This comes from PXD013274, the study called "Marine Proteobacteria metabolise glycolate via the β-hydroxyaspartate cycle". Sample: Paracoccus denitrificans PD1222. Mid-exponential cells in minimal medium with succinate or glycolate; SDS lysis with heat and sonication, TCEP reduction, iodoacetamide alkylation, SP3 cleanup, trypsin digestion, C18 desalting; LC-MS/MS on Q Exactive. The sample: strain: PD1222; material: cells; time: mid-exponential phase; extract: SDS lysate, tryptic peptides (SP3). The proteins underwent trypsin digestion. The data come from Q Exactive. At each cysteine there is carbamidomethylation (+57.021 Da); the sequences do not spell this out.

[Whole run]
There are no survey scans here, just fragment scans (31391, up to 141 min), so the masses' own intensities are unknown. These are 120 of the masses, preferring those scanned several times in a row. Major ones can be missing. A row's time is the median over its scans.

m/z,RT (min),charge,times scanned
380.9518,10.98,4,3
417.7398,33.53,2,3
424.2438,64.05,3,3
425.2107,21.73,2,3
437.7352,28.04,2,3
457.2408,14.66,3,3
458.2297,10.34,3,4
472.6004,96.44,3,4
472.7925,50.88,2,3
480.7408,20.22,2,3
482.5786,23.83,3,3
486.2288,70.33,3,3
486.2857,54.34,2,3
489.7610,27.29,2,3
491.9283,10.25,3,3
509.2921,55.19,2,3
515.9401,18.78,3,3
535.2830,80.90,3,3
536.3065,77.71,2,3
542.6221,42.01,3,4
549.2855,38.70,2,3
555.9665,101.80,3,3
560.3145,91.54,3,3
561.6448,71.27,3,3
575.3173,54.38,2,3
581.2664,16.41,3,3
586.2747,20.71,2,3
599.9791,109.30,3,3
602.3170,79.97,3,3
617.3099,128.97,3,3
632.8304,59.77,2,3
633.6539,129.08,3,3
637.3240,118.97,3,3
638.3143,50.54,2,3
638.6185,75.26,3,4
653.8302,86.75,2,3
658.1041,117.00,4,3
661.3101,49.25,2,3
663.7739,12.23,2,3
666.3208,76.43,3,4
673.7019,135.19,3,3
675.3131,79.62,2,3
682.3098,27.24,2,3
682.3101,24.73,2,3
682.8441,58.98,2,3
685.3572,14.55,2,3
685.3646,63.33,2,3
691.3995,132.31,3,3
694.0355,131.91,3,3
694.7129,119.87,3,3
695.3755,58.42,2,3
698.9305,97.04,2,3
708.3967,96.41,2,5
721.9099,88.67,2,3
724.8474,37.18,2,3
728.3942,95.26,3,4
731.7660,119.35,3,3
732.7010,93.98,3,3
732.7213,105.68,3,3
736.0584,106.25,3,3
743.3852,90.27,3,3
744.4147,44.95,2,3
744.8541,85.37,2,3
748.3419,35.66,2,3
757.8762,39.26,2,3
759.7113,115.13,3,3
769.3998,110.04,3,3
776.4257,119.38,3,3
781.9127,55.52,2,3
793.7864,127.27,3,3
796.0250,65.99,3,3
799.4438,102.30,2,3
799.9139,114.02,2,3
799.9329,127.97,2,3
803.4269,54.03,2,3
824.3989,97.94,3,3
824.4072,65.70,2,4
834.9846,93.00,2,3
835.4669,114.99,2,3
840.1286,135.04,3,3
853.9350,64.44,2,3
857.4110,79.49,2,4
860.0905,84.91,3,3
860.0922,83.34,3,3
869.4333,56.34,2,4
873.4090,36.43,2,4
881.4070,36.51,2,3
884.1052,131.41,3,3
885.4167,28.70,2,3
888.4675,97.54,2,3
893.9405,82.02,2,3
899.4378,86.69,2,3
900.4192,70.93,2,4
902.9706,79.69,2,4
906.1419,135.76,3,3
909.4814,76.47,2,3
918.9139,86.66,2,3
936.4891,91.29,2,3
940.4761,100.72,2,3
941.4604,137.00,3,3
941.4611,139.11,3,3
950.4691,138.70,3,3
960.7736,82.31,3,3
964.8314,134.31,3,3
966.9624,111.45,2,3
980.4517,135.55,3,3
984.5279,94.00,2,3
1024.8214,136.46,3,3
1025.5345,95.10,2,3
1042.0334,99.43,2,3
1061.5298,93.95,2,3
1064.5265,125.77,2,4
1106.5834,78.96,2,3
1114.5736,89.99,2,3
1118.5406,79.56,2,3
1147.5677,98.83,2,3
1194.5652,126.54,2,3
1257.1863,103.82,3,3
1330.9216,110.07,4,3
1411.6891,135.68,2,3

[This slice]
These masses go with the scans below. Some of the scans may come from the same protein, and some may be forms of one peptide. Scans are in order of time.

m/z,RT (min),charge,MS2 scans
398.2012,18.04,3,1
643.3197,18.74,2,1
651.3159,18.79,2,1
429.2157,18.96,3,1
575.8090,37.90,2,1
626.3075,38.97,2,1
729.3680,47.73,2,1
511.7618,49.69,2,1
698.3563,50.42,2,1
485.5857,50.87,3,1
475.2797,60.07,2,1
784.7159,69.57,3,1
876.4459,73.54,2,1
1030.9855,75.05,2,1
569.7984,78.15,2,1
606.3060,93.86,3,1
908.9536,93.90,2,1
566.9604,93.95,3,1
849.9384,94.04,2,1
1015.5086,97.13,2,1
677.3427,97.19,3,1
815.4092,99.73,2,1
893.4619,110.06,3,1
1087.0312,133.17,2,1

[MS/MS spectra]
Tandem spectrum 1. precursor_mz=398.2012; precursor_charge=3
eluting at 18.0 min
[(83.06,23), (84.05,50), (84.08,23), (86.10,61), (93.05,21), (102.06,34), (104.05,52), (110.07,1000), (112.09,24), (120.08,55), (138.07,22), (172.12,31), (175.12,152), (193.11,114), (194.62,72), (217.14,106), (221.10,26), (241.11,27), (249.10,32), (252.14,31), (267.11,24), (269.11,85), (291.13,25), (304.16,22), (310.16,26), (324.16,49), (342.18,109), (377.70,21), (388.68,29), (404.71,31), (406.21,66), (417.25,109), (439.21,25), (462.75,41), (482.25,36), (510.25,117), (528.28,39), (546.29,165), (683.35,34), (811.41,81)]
Plausible peptides:
- HMIGAHELER, 0.99
Ion assignments: {"84.05": "E-H2O immonium", "86.10": "L/I immonium", "102.06": "E immonium", "104.05": "M immonium", "110.07": "H immonium", "112.09": "R-NH3 immonium", "175.12": "y1", "241.11": "a2", "249.10": "int. HE-H2O", "267.11": "int. HE", "269.11": "b2", "304.16": "y2", "324.16": "b6²⁺", "342.18": "y5²⁺", "377.70": "y6²⁺", "388.68": "b7²⁺", "406.21": "y7²⁺", "417.25": "y3", "439.21": "b4", "462.75": "y8²⁺", "482.25": "a5", "510.25": "b5", "528.28": "y4-H2O", "546.29": "y4", "683.35": "y5", "811.41": "y7"}

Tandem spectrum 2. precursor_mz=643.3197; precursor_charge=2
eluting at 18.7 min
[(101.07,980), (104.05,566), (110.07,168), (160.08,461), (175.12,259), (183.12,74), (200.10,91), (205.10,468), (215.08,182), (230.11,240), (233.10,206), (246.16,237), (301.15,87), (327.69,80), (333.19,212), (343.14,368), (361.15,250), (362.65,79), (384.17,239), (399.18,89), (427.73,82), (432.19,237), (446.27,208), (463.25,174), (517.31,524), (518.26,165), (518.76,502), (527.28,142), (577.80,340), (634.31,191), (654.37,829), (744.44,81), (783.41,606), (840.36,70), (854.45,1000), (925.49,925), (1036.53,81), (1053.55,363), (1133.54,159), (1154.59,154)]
Plausible peptides:
- MTQAAEHALSAR, 0.99
Ion assignments: {"101.07": "Q immonium", "104.05": "M immonium", "110.07": "H immonium", "175.12": "y1", "200.10": "int. QA", "205.10": "a2", "215.08": "b2-H2O", "230.11": "int. TQ", "233.10": "b2", "246.16": "y2", "301.15": "int. TQA", "327.69": "y6²⁺", "333.19": "y3", "343.14": "b3-H2O", "361.15": "b3", "427.73": "y8²⁺", "432.19": "b4", "446.27": "y4", "463.25": "y9²⁺", "517.31": "y5", "518.26": "y10-H2O²⁺", "518.76": "y10-NH3²⁺", "527.28": "y10²⁺", "577.80": "y11²⁺", "634.31": "precursor-H2O²⁺", "654.37": "y6", "783.41": "y7", "840.36": "b8", "854.45": "y8", "925.49": "y9", "1036.53": "y10-NH3", "1053.55": "y10", "1154.59": "y11"}

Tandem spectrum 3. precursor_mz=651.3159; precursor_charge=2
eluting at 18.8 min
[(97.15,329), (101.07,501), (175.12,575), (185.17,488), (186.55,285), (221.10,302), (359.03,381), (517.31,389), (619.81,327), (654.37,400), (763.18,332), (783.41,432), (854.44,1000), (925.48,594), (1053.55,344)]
Against scan 2, the neutral mass is about 15.99 Da heavier. Shared peaks include scan 2's y1, y5, y6, y7, y8, y9 and y10.
Plausible peptides:
- M[Oxidation]TQAAEHALSAR, 0.99
Ion assignments: {"101.07": "Q immonium", "175.12": "y1", "221.10": "a2", "517.31": "y5", "654.37": "y6", "783.41": "y7", "854.44": "y8", "925.48": "y9", "1053.55": "y10"}

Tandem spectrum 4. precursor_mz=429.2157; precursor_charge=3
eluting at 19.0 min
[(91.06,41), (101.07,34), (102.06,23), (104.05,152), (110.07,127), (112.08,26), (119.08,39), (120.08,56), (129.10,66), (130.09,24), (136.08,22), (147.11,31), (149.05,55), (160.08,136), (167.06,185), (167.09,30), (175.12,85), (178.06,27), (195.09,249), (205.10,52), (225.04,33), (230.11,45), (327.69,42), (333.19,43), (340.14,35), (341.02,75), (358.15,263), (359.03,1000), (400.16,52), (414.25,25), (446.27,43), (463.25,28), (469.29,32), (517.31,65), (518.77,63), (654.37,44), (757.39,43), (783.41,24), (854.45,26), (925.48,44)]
Same neutral mass as scan 2, in a different charge state and at about the same time. Recurring here: that scan's y4, y5, y6, y6²⁺, y7, y8, y9 and y9²⁺.
Plausible peptides:
- MTQAAEHALSAR, 0.99
Ion assignments: {"101.07": "Q immonium", "102.06": "E immonium", "104.05": "M immonium", "110.07": "H immonium", "175.12": "y1", "205.10": "a2", "327.69": "y6²⁺", "333.19": "y3", "446.27": "y4", "463.25": "y9²⁺", "517.31": "y5", "518.77": "y10-NH3²⁺", "654.37": "y6", "783.41": "y7", "854.45": "y8", "925.48": "y9"}

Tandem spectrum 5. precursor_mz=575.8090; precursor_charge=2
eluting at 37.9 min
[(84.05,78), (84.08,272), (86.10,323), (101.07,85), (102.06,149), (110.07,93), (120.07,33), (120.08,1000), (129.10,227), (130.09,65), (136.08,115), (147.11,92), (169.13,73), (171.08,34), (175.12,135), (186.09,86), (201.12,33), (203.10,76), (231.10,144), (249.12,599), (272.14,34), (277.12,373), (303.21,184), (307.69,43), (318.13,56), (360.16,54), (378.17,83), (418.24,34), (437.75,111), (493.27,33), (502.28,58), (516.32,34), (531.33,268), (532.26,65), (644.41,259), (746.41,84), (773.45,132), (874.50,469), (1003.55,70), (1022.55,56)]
Plausible peptides:
- FETEILDRK, 0.99
Ion assignments: {"84.05": "E-H2O immonium", "84.08": "K-NH3 immonium", "86.10": "L/I immonium", "102.06": "E immonium", "120.08": "F immonium", "129.10": "y1-H2O", "130.09": "y1-NH3", "147.11": "y1", "203.10": "int. ET-CO", "231.10": "int. ET", "249.12": "a2", "272.14": "int. DR", "277.12": "b2", "303.21": "y2", "360.16": "b3-H2O", "378.17": "b3", "418.24": "y3", "437.75": "y7²⁺", "493.27": "y8-H2O²⁺", "502.28": "y8²⁺", "531.33": "y4", "644.41": "y5", "773.45": "y6", "874.50": "y7", "1003.55": "y8"}

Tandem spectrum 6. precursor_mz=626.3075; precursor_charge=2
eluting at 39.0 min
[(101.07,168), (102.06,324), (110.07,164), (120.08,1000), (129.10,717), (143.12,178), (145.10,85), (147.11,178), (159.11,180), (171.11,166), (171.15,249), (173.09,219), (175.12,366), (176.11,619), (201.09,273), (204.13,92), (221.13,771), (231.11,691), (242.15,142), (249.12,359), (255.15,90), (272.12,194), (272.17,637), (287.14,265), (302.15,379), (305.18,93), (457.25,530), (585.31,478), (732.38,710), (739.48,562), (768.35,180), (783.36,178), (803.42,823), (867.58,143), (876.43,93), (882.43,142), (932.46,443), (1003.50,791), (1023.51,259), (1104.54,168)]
Plausible peptides:
- FTAEAFQGQPR, 0.99
Ion assignments: {"101.07": "Q immonium", "102.06": "E immonium", "120.08": "F immonium", "145.10": "int. TA-CO", "173.09": "int. TA", "175.12": "y1", "201.09": "int. AE", "221.13": "a2", "231.11": "b2-H2O", "249.12": "b2", "255.15": "y2-NH3", "272.12": "int. AEA", "272.17": "y2", "302.15": "b3-H2O", "457.25": "y4", "585.31": "y5", "732.38": "y6", "803.42": "y7", "932.46": "y8", "1003.50": "y9", "1104.54": "y10"}

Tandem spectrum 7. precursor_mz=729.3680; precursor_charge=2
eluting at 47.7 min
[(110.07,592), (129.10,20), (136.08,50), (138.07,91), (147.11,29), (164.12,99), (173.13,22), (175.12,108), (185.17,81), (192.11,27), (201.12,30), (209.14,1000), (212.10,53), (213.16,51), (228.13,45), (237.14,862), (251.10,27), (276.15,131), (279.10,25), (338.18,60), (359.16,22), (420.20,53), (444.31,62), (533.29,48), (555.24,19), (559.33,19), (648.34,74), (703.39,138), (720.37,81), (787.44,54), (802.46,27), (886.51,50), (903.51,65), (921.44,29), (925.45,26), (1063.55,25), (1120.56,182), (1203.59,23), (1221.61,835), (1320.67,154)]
Plausible peptides:
- HVTGCTVGIIGMGR, 0.99
Ion assignments: {"110.07": "H immonium", "173.13": "int. VT-CO", "175.12": "y1", "201.12": "int. VT", "209.14": "a2", "237.14": "b2", "338.18": "b3", "420.20": "y4", "533.29": "y5", "555.24": "b5", "703.39": "y7", "720.37": "precursor-H2O²⁺", "802.46": "y8", "903.51": "y9", "925.45": "b9", "1063.55": "y10", "1120.56": "y11", "1203.59": "y12-H2O", "1221.61": "y12", "1320.67": "y13"}

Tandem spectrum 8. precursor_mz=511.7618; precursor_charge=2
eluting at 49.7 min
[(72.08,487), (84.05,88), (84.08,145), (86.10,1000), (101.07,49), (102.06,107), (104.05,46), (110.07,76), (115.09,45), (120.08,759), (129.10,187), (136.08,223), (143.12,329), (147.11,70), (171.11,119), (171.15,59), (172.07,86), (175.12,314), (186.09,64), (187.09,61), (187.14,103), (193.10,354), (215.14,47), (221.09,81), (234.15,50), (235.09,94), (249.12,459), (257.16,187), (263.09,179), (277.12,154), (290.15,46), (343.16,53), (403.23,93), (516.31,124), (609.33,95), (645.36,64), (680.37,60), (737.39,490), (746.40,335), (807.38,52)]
Compared with scan 5, the neutral mass is about 128.09 Da lighter. Recurring here: scan 5's b2. Moved by the same mass: that scan's y2 to 175.12 (y1 here), y3 to 290.15 (y2 here), y4 to 403.23 (y3 here), y5 to 516.31 (y4 here), y6 to 645.36 (y5 here).
Plausible peptides:
- FETEILDR, 0.99
Ion assignments: {"84.05": "E-H2O immonium", "86.10": "L/I immonium", "102.06": "E immonium", "120.08": "F immonium", "175.12": "y1", "249.12": "a2", "277.12": "b2", "290.15": "y2", "403.23": "y3", "516.31": "y4", "645.36": "y5", "746.40": "y6"}

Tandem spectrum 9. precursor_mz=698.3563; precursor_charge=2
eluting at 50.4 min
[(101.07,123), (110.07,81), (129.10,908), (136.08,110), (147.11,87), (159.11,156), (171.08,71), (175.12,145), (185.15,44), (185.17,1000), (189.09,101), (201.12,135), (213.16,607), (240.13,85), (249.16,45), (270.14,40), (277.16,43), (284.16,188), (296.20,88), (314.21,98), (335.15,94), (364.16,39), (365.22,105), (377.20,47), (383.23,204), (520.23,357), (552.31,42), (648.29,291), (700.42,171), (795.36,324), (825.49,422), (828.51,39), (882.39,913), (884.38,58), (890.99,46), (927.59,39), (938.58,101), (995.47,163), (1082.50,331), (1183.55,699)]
Plausible peptides:
- IVTSLSFQGQCR, 0.99
Ion assignments: {"101.07": "Q immonium", "171.08": "int. TS-H2O", "175.12": "y1", "185.17": "a2", "189.09": "int. TS", "201.12": "int. VT", "213.16": "b2", "296.20": "b3-H2O", "314.21": "b3", "335.15": "y2", "383.23": "b4-H2O", "520.23": "y4", "648.29": "y5", "795.36": "y6", "882.39": "y7", "995.47": "y8", "1082.50": "y9", "1183.55": "y10"}

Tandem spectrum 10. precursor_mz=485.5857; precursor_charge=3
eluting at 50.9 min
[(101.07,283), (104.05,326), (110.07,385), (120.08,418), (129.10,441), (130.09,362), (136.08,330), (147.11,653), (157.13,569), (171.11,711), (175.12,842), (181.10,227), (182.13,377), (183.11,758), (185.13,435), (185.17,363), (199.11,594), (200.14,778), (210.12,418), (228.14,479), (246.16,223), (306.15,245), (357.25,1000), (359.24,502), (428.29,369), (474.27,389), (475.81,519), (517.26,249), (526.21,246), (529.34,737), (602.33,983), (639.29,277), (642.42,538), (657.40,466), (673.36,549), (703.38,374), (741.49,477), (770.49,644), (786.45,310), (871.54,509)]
Plausible peptides:
- MEAHGILTGADLAR, 0.99
Ion assignments: {"104.05": "M immonium", "110.07": "H immonium", "175.12": "y1", "246.16": "y2", "359.24": "y3", "474.27": "y4", "526.21": "b5", "602.33": "y6", "639.29": "b6", "703.38": "y7"}
Probably co-isolated: QVVLTAPIK, 2+, precursor 484.81. Ions: y1 147.11, b2 228.14, y3 357.25, y4 428.29, y5 529.34, y6 642.42

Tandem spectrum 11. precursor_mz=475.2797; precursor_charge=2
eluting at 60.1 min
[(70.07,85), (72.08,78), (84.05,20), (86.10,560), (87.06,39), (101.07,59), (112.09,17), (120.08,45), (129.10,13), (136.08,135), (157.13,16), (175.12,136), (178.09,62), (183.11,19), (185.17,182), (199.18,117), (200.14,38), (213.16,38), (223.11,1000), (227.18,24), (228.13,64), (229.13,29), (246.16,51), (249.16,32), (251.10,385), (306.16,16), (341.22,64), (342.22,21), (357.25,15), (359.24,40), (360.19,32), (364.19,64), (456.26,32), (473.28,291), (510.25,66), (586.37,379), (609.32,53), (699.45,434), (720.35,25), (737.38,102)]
Plausible peptides:
- SYLINIAR, 0.90
Ion assignments: {"86.10": "L/I immonium", "87.06": "N immonium", "112.09": "R-NH3 immonium", "136.08": "Y immonium", "175.12": "y1", "199.18": "int. LI-CO", "200.14": "int. IN-CO", "223.11": "a2", "227.18": "int. LI", "228.13": "int. IN", "229.13": "y2-NH3", "246.16": "y2", "251.10": "b2", "342.22": "y3-NH3", "359.24": "y3", "364.19": "b3", "456.26": "y4-NH3", "473.28": "y4", "586.37": "y5", "699.45": "y6"}
Probably co-isolated: LVQVGFMR, 2+, precursor 475.27. Ions: b2 213.16, y2 306.16, b3 341.22, y4 510.25, y5 609.32, y6 737.38

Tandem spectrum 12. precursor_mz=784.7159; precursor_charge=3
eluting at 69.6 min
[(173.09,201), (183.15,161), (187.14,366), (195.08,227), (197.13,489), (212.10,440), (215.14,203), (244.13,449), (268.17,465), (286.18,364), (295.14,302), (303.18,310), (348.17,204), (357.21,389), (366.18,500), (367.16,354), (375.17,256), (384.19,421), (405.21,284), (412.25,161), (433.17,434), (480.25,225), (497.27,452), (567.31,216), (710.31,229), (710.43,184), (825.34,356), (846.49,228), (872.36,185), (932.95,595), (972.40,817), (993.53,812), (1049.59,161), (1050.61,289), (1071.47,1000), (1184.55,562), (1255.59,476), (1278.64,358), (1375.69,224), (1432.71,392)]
Plausible peptides:
- ITAAMPYGDGPPGMPITDEKYK, 0.90
Ion assignments: {"187.14": "a2", "197.13": "b2-H2O", "215.14": "b2", "244.13": "int. TAA", "268.17": "b3-H2O", "286.18": "b3", "357.21": "b4", "367.16": "int. DGPP", "375.17": "int. TAAM", "433.17": "int. PYGD", "497.27": "y8²⁺", "567.31": "y4", "932.95": "y17²⁺", "993.53": "y8", "1278.64": "y11", "1375.69": "y12", "1432.71": "y13"}
Probably co-isolated: NPTAIVFDEYDAGR, 2+, precursor 784.37. Ions: b2 212.10, y3 303.18, b4 384.19, y6 710.31, y7 825.34, y8 972.40, y9 1071.47, y10 1184.55, y11 1255.59

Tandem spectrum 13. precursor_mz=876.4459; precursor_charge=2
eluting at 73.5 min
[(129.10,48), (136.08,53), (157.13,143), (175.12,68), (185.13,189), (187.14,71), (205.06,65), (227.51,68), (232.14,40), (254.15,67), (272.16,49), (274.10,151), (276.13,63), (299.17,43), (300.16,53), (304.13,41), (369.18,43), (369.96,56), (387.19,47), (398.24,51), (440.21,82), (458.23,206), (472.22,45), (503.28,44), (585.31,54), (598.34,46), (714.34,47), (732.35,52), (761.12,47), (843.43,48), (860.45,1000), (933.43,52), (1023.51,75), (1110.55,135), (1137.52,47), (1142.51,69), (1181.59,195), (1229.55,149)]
Plausible peptides:
- ALSADIASYPPYNIEK, 0.98
Ion assignments: {"129.10": "y1-H2O", "136.08": "Y immonium", "157.13": "a2", "185.13": "b2", "254.15": "b3-H2O", "272.16": "b3", "274.10": "int. SAD", "300.16": "int. ADI", "387.19": "int. LSAD", "440.21": "b5-H2O", "458.23": "b5", "472.22": "int. PPYN", "503.28": "y4", "585.31": "int. PPYNI", "732.35": "y13-NH3²⁺", "843.43": "y7-NH3", "860.45": "y7", "1023.51": "y8", "1110.55": "y9", "1181.59": "y10"}

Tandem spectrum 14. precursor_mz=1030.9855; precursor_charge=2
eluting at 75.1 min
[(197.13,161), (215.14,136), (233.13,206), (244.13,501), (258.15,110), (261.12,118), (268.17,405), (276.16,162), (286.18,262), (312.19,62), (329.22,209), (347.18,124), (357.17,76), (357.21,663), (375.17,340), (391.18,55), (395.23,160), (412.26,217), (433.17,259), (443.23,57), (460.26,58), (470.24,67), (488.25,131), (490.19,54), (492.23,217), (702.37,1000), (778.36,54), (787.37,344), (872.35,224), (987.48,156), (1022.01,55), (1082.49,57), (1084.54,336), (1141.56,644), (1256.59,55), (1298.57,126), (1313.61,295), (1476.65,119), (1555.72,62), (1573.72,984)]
Compared with scan 12, this peptide measures about 291.17 Da lighter. The peaks in common include scan 12's b2, b3 and b4. Moved by the same mass, divided by the ion's charge: scan 12's y8 to 702.37 (y6 here), y11 to 987.48 (y9 here), y12 to 1084.54 (y10 here), y13 to 1141.56 (y11 here), y17²⁺ to 787.37 (y15²⁺ here).
Plausible peptides:
- ITAAMPYGDGPPGMPITDEK, 0.99
Ion assignments: {"197.13": "b2-H2O", "215.14": "b2", "233.13": "int. PY-CO", "244.13": "int. TAA", "258.15": "y2-H2O", "261.12": "int. PY", "268.17": "b3-H2O", "276.16": "y2", "286.18": "b3", "312.19": "int. PIT", "329.22": "a4", "357.21": "b4", "375.17": "int. TAAM", "391.18": "y3", "433.17": "int. PYGD", "443.23": "int. MPIT", "460.26": "a5", "470.24": "b5-H2O", "488.25": "b5", "490.19": "int. PYGDG", "492.23": "y4", "702.37": "y6", "778.36": "y15-H2O²⁺", "787.37": "y15²⁺", "987.48": "y9", "1084.54": "y10", "1141.56": "y11", "1256.59": "y12", "1313.61": "y13", "1555.72": "y15-H2O", "1573.72": "y15"}

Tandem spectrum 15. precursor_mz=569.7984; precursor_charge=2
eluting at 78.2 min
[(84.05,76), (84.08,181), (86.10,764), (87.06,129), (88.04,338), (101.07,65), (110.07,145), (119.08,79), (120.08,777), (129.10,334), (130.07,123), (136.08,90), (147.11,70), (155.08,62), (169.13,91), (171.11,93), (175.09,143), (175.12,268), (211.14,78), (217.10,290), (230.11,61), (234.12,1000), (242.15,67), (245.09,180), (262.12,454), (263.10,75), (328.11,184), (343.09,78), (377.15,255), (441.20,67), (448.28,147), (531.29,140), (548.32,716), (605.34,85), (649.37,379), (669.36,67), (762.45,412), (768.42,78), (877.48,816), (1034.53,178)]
Plausible peptides:
- NFDLTPLYR, 0.99
Ion assignments: {"86.10": "L/I immonium", "87.06": "a1", "88.04": "D immonium", "120.08": "F immonium", "136.08": "Y immonium", "175.12": "y1", "211.14": "int. PL", "234.12": "a2", "245.09": "b2-NH3", "262.12": "b2", "263.10": "int. FD", "377.15": "b3", "531.29": "y4-NH3", "548.32": "y4", "649.37": "y5", "762.45": "y6", "877.48": "y7"}

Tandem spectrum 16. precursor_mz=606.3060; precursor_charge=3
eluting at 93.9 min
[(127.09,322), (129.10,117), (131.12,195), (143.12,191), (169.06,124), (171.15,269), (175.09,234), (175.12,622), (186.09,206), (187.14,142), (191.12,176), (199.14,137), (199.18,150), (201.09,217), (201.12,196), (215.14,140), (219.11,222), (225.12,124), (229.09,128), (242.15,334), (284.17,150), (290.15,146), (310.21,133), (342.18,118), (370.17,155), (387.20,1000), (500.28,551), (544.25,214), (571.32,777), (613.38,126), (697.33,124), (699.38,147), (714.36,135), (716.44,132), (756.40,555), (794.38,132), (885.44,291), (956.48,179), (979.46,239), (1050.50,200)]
Plausible peptides:
- AMNNLVAFAEGQALPDR, 0.98
Ion assignments: {"175.09": "a2", "175.12": "y1", "186.09": "int. GQ", "191.12": "int. AF-CO", "201.09": "int. AE", "219.11": "int. AF", "229.09": "int. NN", "290.15": "y2", "342.18": "int. NNL", "370.17": "y3-NH3", "387.20": "y3", "500.28": "y4", "544.25": "b5", "571.32": "y5", "697.33": "b7-NH3", "699.38": "y6", "714.36": "b7", "756.40": "y7", "885.44": "y8", "956.48": "y9"}

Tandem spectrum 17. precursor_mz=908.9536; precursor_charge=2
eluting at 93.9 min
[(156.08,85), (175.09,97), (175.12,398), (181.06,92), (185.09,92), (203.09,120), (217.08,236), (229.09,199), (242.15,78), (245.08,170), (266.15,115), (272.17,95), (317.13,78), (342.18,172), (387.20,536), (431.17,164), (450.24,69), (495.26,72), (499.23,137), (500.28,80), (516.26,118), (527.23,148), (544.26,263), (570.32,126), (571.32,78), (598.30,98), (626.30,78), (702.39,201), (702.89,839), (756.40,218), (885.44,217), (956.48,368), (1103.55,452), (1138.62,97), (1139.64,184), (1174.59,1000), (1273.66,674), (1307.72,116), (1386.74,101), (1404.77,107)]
The same neutral mass as scan 16, in a different charge state and at about the same time. The peaks in common include scan 16's b5, y1, y3, y4, y5, y7, y8 and y9.
Plausible peptides:
- AMNNLVAFAEGQALPDR, 0.99
Ion assignments: {"175.09": "a2", "175.12": "y1", "203.09": "b2", "229.09": "int. NN", "317.13": "b3", "342.18": "int. NNL", "387.20": "y3", "431.17": "b4", "500.28": "y4", "516.26": "a5", "527.23": "b5-NH3", "544.26": "b5", "571.32": "y5", "626.30": "b6-NH3", "756.40": "y7", "885.44": "y8", "956.48": "y9", "1103.55": "y10", "1174.59": "y11", "1273.66": "y12", "1386.74": "y13"}

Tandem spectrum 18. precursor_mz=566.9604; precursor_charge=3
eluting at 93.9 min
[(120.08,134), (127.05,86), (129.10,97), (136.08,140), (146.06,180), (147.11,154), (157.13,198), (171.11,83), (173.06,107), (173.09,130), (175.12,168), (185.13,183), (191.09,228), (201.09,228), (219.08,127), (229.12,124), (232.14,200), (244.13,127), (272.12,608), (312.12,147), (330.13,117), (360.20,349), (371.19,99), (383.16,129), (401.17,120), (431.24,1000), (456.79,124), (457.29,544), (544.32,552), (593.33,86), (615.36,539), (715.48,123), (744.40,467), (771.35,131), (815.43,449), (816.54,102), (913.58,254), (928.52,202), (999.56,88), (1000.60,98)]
Plausible peptides:
- GDVVEEAALAEALAQGR, 0.99
Ion assignments: {"157.13": "int. AL-CO", "173.06": "b2", "173.09": "int. EA-CO", "175.12": "y1", "185.13": "int. AL", "201.09": "int. EA", "229.12": "int. VE", "232.14": "y2", "244.13": "a3", "272.12": "b3", "312.12": "int. EEA-H2O", "330.13": "int. EEA", "360.20": "y3", "371.19": "b4", "401.17": "int. EEAA", "431.24": "y4", "544.32": "y5", "615.36": "y6", "744.40": "y7", "771.35": "b8", "928.52": "y9", "999.56": "y10"}

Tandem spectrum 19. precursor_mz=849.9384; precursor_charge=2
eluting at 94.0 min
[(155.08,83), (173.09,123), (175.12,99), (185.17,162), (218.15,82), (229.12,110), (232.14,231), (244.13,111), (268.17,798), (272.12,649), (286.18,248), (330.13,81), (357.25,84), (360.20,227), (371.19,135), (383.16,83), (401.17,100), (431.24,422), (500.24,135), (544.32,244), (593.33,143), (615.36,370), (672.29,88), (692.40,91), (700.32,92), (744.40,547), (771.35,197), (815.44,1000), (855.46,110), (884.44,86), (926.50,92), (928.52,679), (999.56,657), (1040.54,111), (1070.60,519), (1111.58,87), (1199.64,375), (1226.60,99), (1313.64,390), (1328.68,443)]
Same neutral mass as scan 18, in a different charge state and at about the same time. Shared peaks include that scan's y2, y3, y4, y5, y6, y7, y9 and y10.
Plausible peptides:
- GDVVEEAALAEALAQGR, 0.99
Ion assignments: {"175.12": "y1", "229.12": "int. VE", "232.14": "y2", "244.13": "a3", "272.12": "b3", "330.13": "int. EEA", "360.20": "y3", "371.19": "b4", "401.17": "int. EEAA", "431.24": "y4", "500.24": "b5", "544.32": "y5", "615.36": "y6", "700.32": "b7", "744.40": "y7", "771.35": "b8", "815.44": "y8", "884.44": "b9", "928.52": "y9", "999.56": "y10", "1070.60": "y11", "1199.64": "y12", "1328.68": "y13"}
Probably co-isolated: ATLVSDANAYVFEVAK, 2+, precursor 849.44. Ions: b2 173.09, y2 218.15, b3 286.18, y5 593.33, y6 692.40, y7 855.46, y8 926.50, y9 1040.54, y10 1111.58, y11 1226.60, y12 1313.64

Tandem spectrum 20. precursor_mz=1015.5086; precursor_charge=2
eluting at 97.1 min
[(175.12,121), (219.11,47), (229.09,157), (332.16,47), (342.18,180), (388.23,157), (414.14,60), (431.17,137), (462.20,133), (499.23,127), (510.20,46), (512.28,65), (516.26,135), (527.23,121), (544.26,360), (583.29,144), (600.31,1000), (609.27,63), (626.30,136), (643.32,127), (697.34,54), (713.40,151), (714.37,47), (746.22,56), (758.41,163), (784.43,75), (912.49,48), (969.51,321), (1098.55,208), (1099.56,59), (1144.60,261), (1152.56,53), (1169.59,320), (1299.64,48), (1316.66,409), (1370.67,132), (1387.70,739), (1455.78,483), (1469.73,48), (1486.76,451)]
Compared with scan 16, this peptide measures about 213.11 Da heavier. Recurring here: scan 16's b5. Moved by the same mass: that scan's y1 to 388.23 (y3 here), y3 to 600.31 (y5 here), y4 to 713.40 (y6 here), y5 to 784.43 (y7 here), y6 to 912.49 (y8 here).
Plausible peptides:
- AMNNLVAFAEGQALPDRVN, 0.99
Ion assignments: {"219.11": "int. AF", "229.09": "int. NN", "342.18": "int. NNL", "388.23": "y3", "414.14": "b4-NH3", "431.17": "b4", "516.26": "a5", "527.23": "b5-NH3", "544.26": "b5", "583.29": "y5-NH3", "600.31": "y5", "626.30": "b6-NH3", "643.32": "b6", "697.34": "b7-NH3", "713.40": "y6", "784.43": "y7", "912.49": "y8", "969.51": "y9", "1098.55": "y10", "1152.56": "y11-NH3", "1169.59": "y11", "1299.64": "y12-NH3", "1316.66": "y12", "1370.67": "y13-NH3", "1387.70": "y13", "1469.73": "y14-NH3", "1486.76": "y14"}

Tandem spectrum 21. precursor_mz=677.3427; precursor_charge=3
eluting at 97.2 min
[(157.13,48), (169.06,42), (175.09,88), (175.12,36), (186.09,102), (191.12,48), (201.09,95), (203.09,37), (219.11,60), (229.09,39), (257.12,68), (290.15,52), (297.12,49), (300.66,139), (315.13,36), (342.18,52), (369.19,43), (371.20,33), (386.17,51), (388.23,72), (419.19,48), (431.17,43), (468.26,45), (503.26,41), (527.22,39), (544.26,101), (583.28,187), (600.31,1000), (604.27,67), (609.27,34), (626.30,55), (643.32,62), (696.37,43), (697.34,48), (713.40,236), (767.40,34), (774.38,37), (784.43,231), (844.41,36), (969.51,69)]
The same neutral mass as scan 20, at another charge and at about the same time. Shared peaks include scan 20's b4, b5, b6, y3, y5, y6, y7 and y9.
Plausible peptides:
- AMNNLVAFAEGQALPDRVN, 0.99
Ion assignments: {"175.09": "a2", "186.09": "int. GQ", "191.12": "int. AF-CO", "201.09": "int. AE", "203.09": "b2", "219.11": "int. AF", "229.09": "int. NN", "257.12": "int. GQA", "290.15": "int. AFA", "297.12": "int. EGQ-H2O", "300.66": "y5²⁺", "315.13": "int. EGQ", "342.18": "int. NNL", "369.19": "int. PDR", "371.20": "y3-NH3", "386.17": "int. AEGQ", "388.23": "y3", "419.19": "int. AFAE", "431.17": "b4", "468.26": "int. PDRV", "503.26": "y4", "527.22": "b5-NH3", "544.26": "b5", "583.28": "y5-NH3", "600.31": "y5", "626.30": "b6-NH3", "643.32": "b6", "696.37": "y6-NH3", "697.34": "b7-NH3", "713.40": "y6", "767.40": "y7-NH3", "784.43": "y7", "844.41": "b8-NH3", "969.51": "y9"}

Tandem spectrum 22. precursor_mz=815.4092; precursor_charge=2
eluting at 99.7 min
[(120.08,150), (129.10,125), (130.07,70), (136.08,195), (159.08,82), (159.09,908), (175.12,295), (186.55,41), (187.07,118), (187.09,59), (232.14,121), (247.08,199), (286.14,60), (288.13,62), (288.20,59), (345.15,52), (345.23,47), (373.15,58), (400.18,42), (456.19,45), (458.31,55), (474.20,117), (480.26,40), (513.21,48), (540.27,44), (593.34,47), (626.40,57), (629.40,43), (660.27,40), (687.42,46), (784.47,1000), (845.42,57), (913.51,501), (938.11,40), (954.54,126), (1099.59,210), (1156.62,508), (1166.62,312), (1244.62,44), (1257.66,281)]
Plausible peptides:
- GEWTGWEPTQLLGR, 0.90
Ion assignments: {"159.08": "a2", "159.09": "W immonium", "175.12": "y1", "187.07": "b2", "232.14": "y2", "288.13": "int. WT", "345.23": "y3", "373.15": "b3", "456.19": "b4-H2O", "458.31": "y4", "474.20": "b4", "513.21": "b5-H2O", "687.42": "y6", "784.47": "y7", "913.51": "y8", "1099.59": "y9", "1156.62": "y10", "1257.66": "y11"}

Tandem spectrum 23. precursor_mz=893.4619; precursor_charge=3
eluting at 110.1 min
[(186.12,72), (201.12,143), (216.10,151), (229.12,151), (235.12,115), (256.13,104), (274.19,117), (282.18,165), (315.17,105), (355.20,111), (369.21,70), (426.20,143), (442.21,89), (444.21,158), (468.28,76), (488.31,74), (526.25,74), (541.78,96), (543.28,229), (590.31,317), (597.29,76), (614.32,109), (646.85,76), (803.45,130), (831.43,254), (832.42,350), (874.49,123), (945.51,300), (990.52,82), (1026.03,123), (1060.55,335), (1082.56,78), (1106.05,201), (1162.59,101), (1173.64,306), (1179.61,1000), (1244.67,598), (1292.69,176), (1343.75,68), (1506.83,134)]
Plausible peptides:
- VSPALCAMENVTLLPHLGTAAEEVR, 0.99
Ion assignments: {"201.12": "int. VT", "235.12": "int. PH", "256.13": "int. SPA", "274.19": "y2", "282.18": "int. PAL", "315.17": "int. NVT", "355.20": "b4", "369.21": "int. SPAL", "442.21": "int. PALC", "468.28": "b5", "541.78": "y10²⁺", "590.31": "y11²⁺", "646.85": "y12²⁺", "803.45": "y15²⁺", "831.43": "y23³⁺", "832.42": "y8", "990.52": "y18²⁺", "1026.03": "y19²⁺", "1082.56": "y10", "1106.05": "y20²⁺", "1162.59": "y21²⁺", "1179.61": "y11", "1292.69": "y12", "1506.83": "y14"}
Probably co-isolated: DITNVALDAATDVEVLK, 2+, precursor 893.98. Ions: b2 229.12, b4 444.21, y4 488.31, b5 543.28, b6 614.32, y8 874.49, y10 1060.55, y11 1173.64, y12 1244.67, y13 1343.75

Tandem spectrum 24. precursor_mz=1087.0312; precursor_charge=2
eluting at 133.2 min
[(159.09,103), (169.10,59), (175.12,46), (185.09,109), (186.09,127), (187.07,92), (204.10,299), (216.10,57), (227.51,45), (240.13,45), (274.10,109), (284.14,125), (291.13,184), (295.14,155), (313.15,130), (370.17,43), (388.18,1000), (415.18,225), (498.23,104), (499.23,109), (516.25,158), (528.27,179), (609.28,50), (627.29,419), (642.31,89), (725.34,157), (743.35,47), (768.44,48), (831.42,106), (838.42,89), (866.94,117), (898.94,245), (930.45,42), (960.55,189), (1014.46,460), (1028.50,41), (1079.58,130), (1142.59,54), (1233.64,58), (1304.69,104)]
Plausible peptides:
- FGVPWMINTIPSAGWQPSQG, 0.90
Ion assignments: {"159.09": "W immonium", "185.09": "int. PS", "186.09": "y2-H2O", "187.07": "y2-NH3", "204.10": "y2", "216.10": "int. NT", "274.10": "y3-NH3", "284.14": "int. PW", "291.13": "y3", "295.14": "int. QPS-H2O", "313.15": "int. QPS", "370.17": "y4-H2O", "388.18": "y4", "415.18": "int. PWM", "498.23": "y5-H2O", "499.23": "int. WQPS", "516.25": "y5", "528.27": "int. PWMI", "627.29": "int. PSAGWQ", "642.31": "int. PWMIN", "743.35": "int. PWMINT", "831.42": "b7", "1014.46": "y10", "1028.50": "b9-H2O", "1142.59": "b10-NH3"}

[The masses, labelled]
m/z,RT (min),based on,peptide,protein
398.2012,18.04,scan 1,HMIGAHELER,"D-isomer specific 2-hydroxyacid dehydrogenase, NAD-binding protein (A1B444)"
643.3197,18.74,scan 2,MTQAAEHALSAR,"D-isomer specific 2-hydroxyacid dehydrogenase, NAD-binding protein (A1B444)"
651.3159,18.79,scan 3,M[Oxidation]TQAAEHALSAR,"D-isomer specific 2-hydroxyacid dehydrogenase, NAD-binding protein (A1B444)"
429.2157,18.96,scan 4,MTQAAEHALSAR,"D-isomer specific 2-hydroxyacid dehydrogenase, NAD-binding protein (A1B444)"
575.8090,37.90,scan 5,FETEILDRK,"D-isomer specific 2-hydroxyacid dehydrogenase, NAD-binding protein (A1B444)"
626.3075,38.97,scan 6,FTAEAFQGQPR,"D-isomer specific 2-hydroxyacid dehydrogenase, NAD-binding protein (A1B444)"
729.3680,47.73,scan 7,HVTGCTVGIIGMGR,"D-isomer specific 2-hydroxyacid dehydrogenase, NAD-binding protein (A1B444)"
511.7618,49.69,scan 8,FETEILDR,"D-isomer specific 2-hydroxyacid dehydrogenase, NAD-binding protein (A1B444)"
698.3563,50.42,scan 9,IVTSLSFQGQCR,3-demethylubiquinone-9 3-methyltransferase (A1BAN5)
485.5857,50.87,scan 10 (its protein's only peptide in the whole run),MEAHGILTGADLAR,dinB (rests on one peptide)
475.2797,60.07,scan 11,SYLINIAR,"D-isomer specific 2-hydroxyacid dehydrogenase, NAD-binding protein (A1B444)"
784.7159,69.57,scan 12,ITAAMPYGDGPPGMPITDEKYK,3-demethylubiquinone-9 3-methyltransferase (A1BAN5)
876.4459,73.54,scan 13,ALSADIASYPPYNIEK,Heat shock protein Hsp20 (A1B869)
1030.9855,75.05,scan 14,ITAAMPYGDGPPGMPITDEK,3-demethylubiquinone-9 3-methyltransferase (A1BAN5)
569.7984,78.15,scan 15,NFDLTPLYR,Heat shock protein Hsp20 (A1B869)
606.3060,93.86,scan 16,AMNNLVAFAEGQALPDR,"D-isomer specific 2-hydroxyacid dehydrogenase, NAD-binding protein (A1B444)"
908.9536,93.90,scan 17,AMNNLVAFAEGQALPDR,"D-isomer specific 2-hydroxyacid dehydrogenase, NAD-binding protein (A1B444)"
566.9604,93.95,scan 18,GDVVEEAALAEALAQGR,"D-isomer specific 2-hydroxyacid dehydrogenase, NAD-binding protein (A1B444)"
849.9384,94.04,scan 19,GDVVEEAALAEALAQGR,"D-isomer specific 2-hydroxyacid dehydrogenase, NAD-binding protein (A1B444)"
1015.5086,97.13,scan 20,AMNNLVAFAEGQALPDRVN,"D-isomer specific 2-hydroxyacid dehydrogenase, NAD-binding protein (A1B444)"
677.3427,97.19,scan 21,AMNNLVAFAEGQALPDRVN,"D-isomer specific 2-hydroxyacid dehydrogenase, NAD-binding protein (A1B444)"
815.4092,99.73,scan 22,GEWTGWEPTQLLGR,"D-isomer specific 2-hydroxyacid dehydrogenase, NAD-binding protein (A1B444)"
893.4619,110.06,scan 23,VSPALCAMENVTLLPHLGTAAEEVR,"D-isomer specific 2-hydroxyacid dehydrogenase, NAD-binding protein (A1B444)"
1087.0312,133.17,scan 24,FGVPWMINTIPSAGWQPSQG,3-demethylubiquinone-9 3-methyltransferase (A1BAN5)

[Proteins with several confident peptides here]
- Scans 1, 2, 3, 4, 5, 6, 7, 8, 11, 16, 17, 18, 19, 20, 21, 22 and 23: 12 peptides of D-isomer specific 2-hydroxyacid dehydrogenase, NAD-binding protein (Pden_2196, A1B444). These scans cover residues 9-29, 55-65, 127-154, 214-223, 228-252, 267-291 and 298-316 of its 316 residues.
- Scans 9, 12, 14 and 24: 4 peptides of 3-demethylubiquinone-9 3-methyltransferase (Pden_4515, A1BAN5). These scans cover residues 3-14, 28-49 and 129-148 of its 148 residues.
- Scans 13 and 15: 2 peptides of Heat shock protein Hsp20 (Pden_3646, A1B869). These scans cover residues 3-11 and 26-41 of its 148 residues.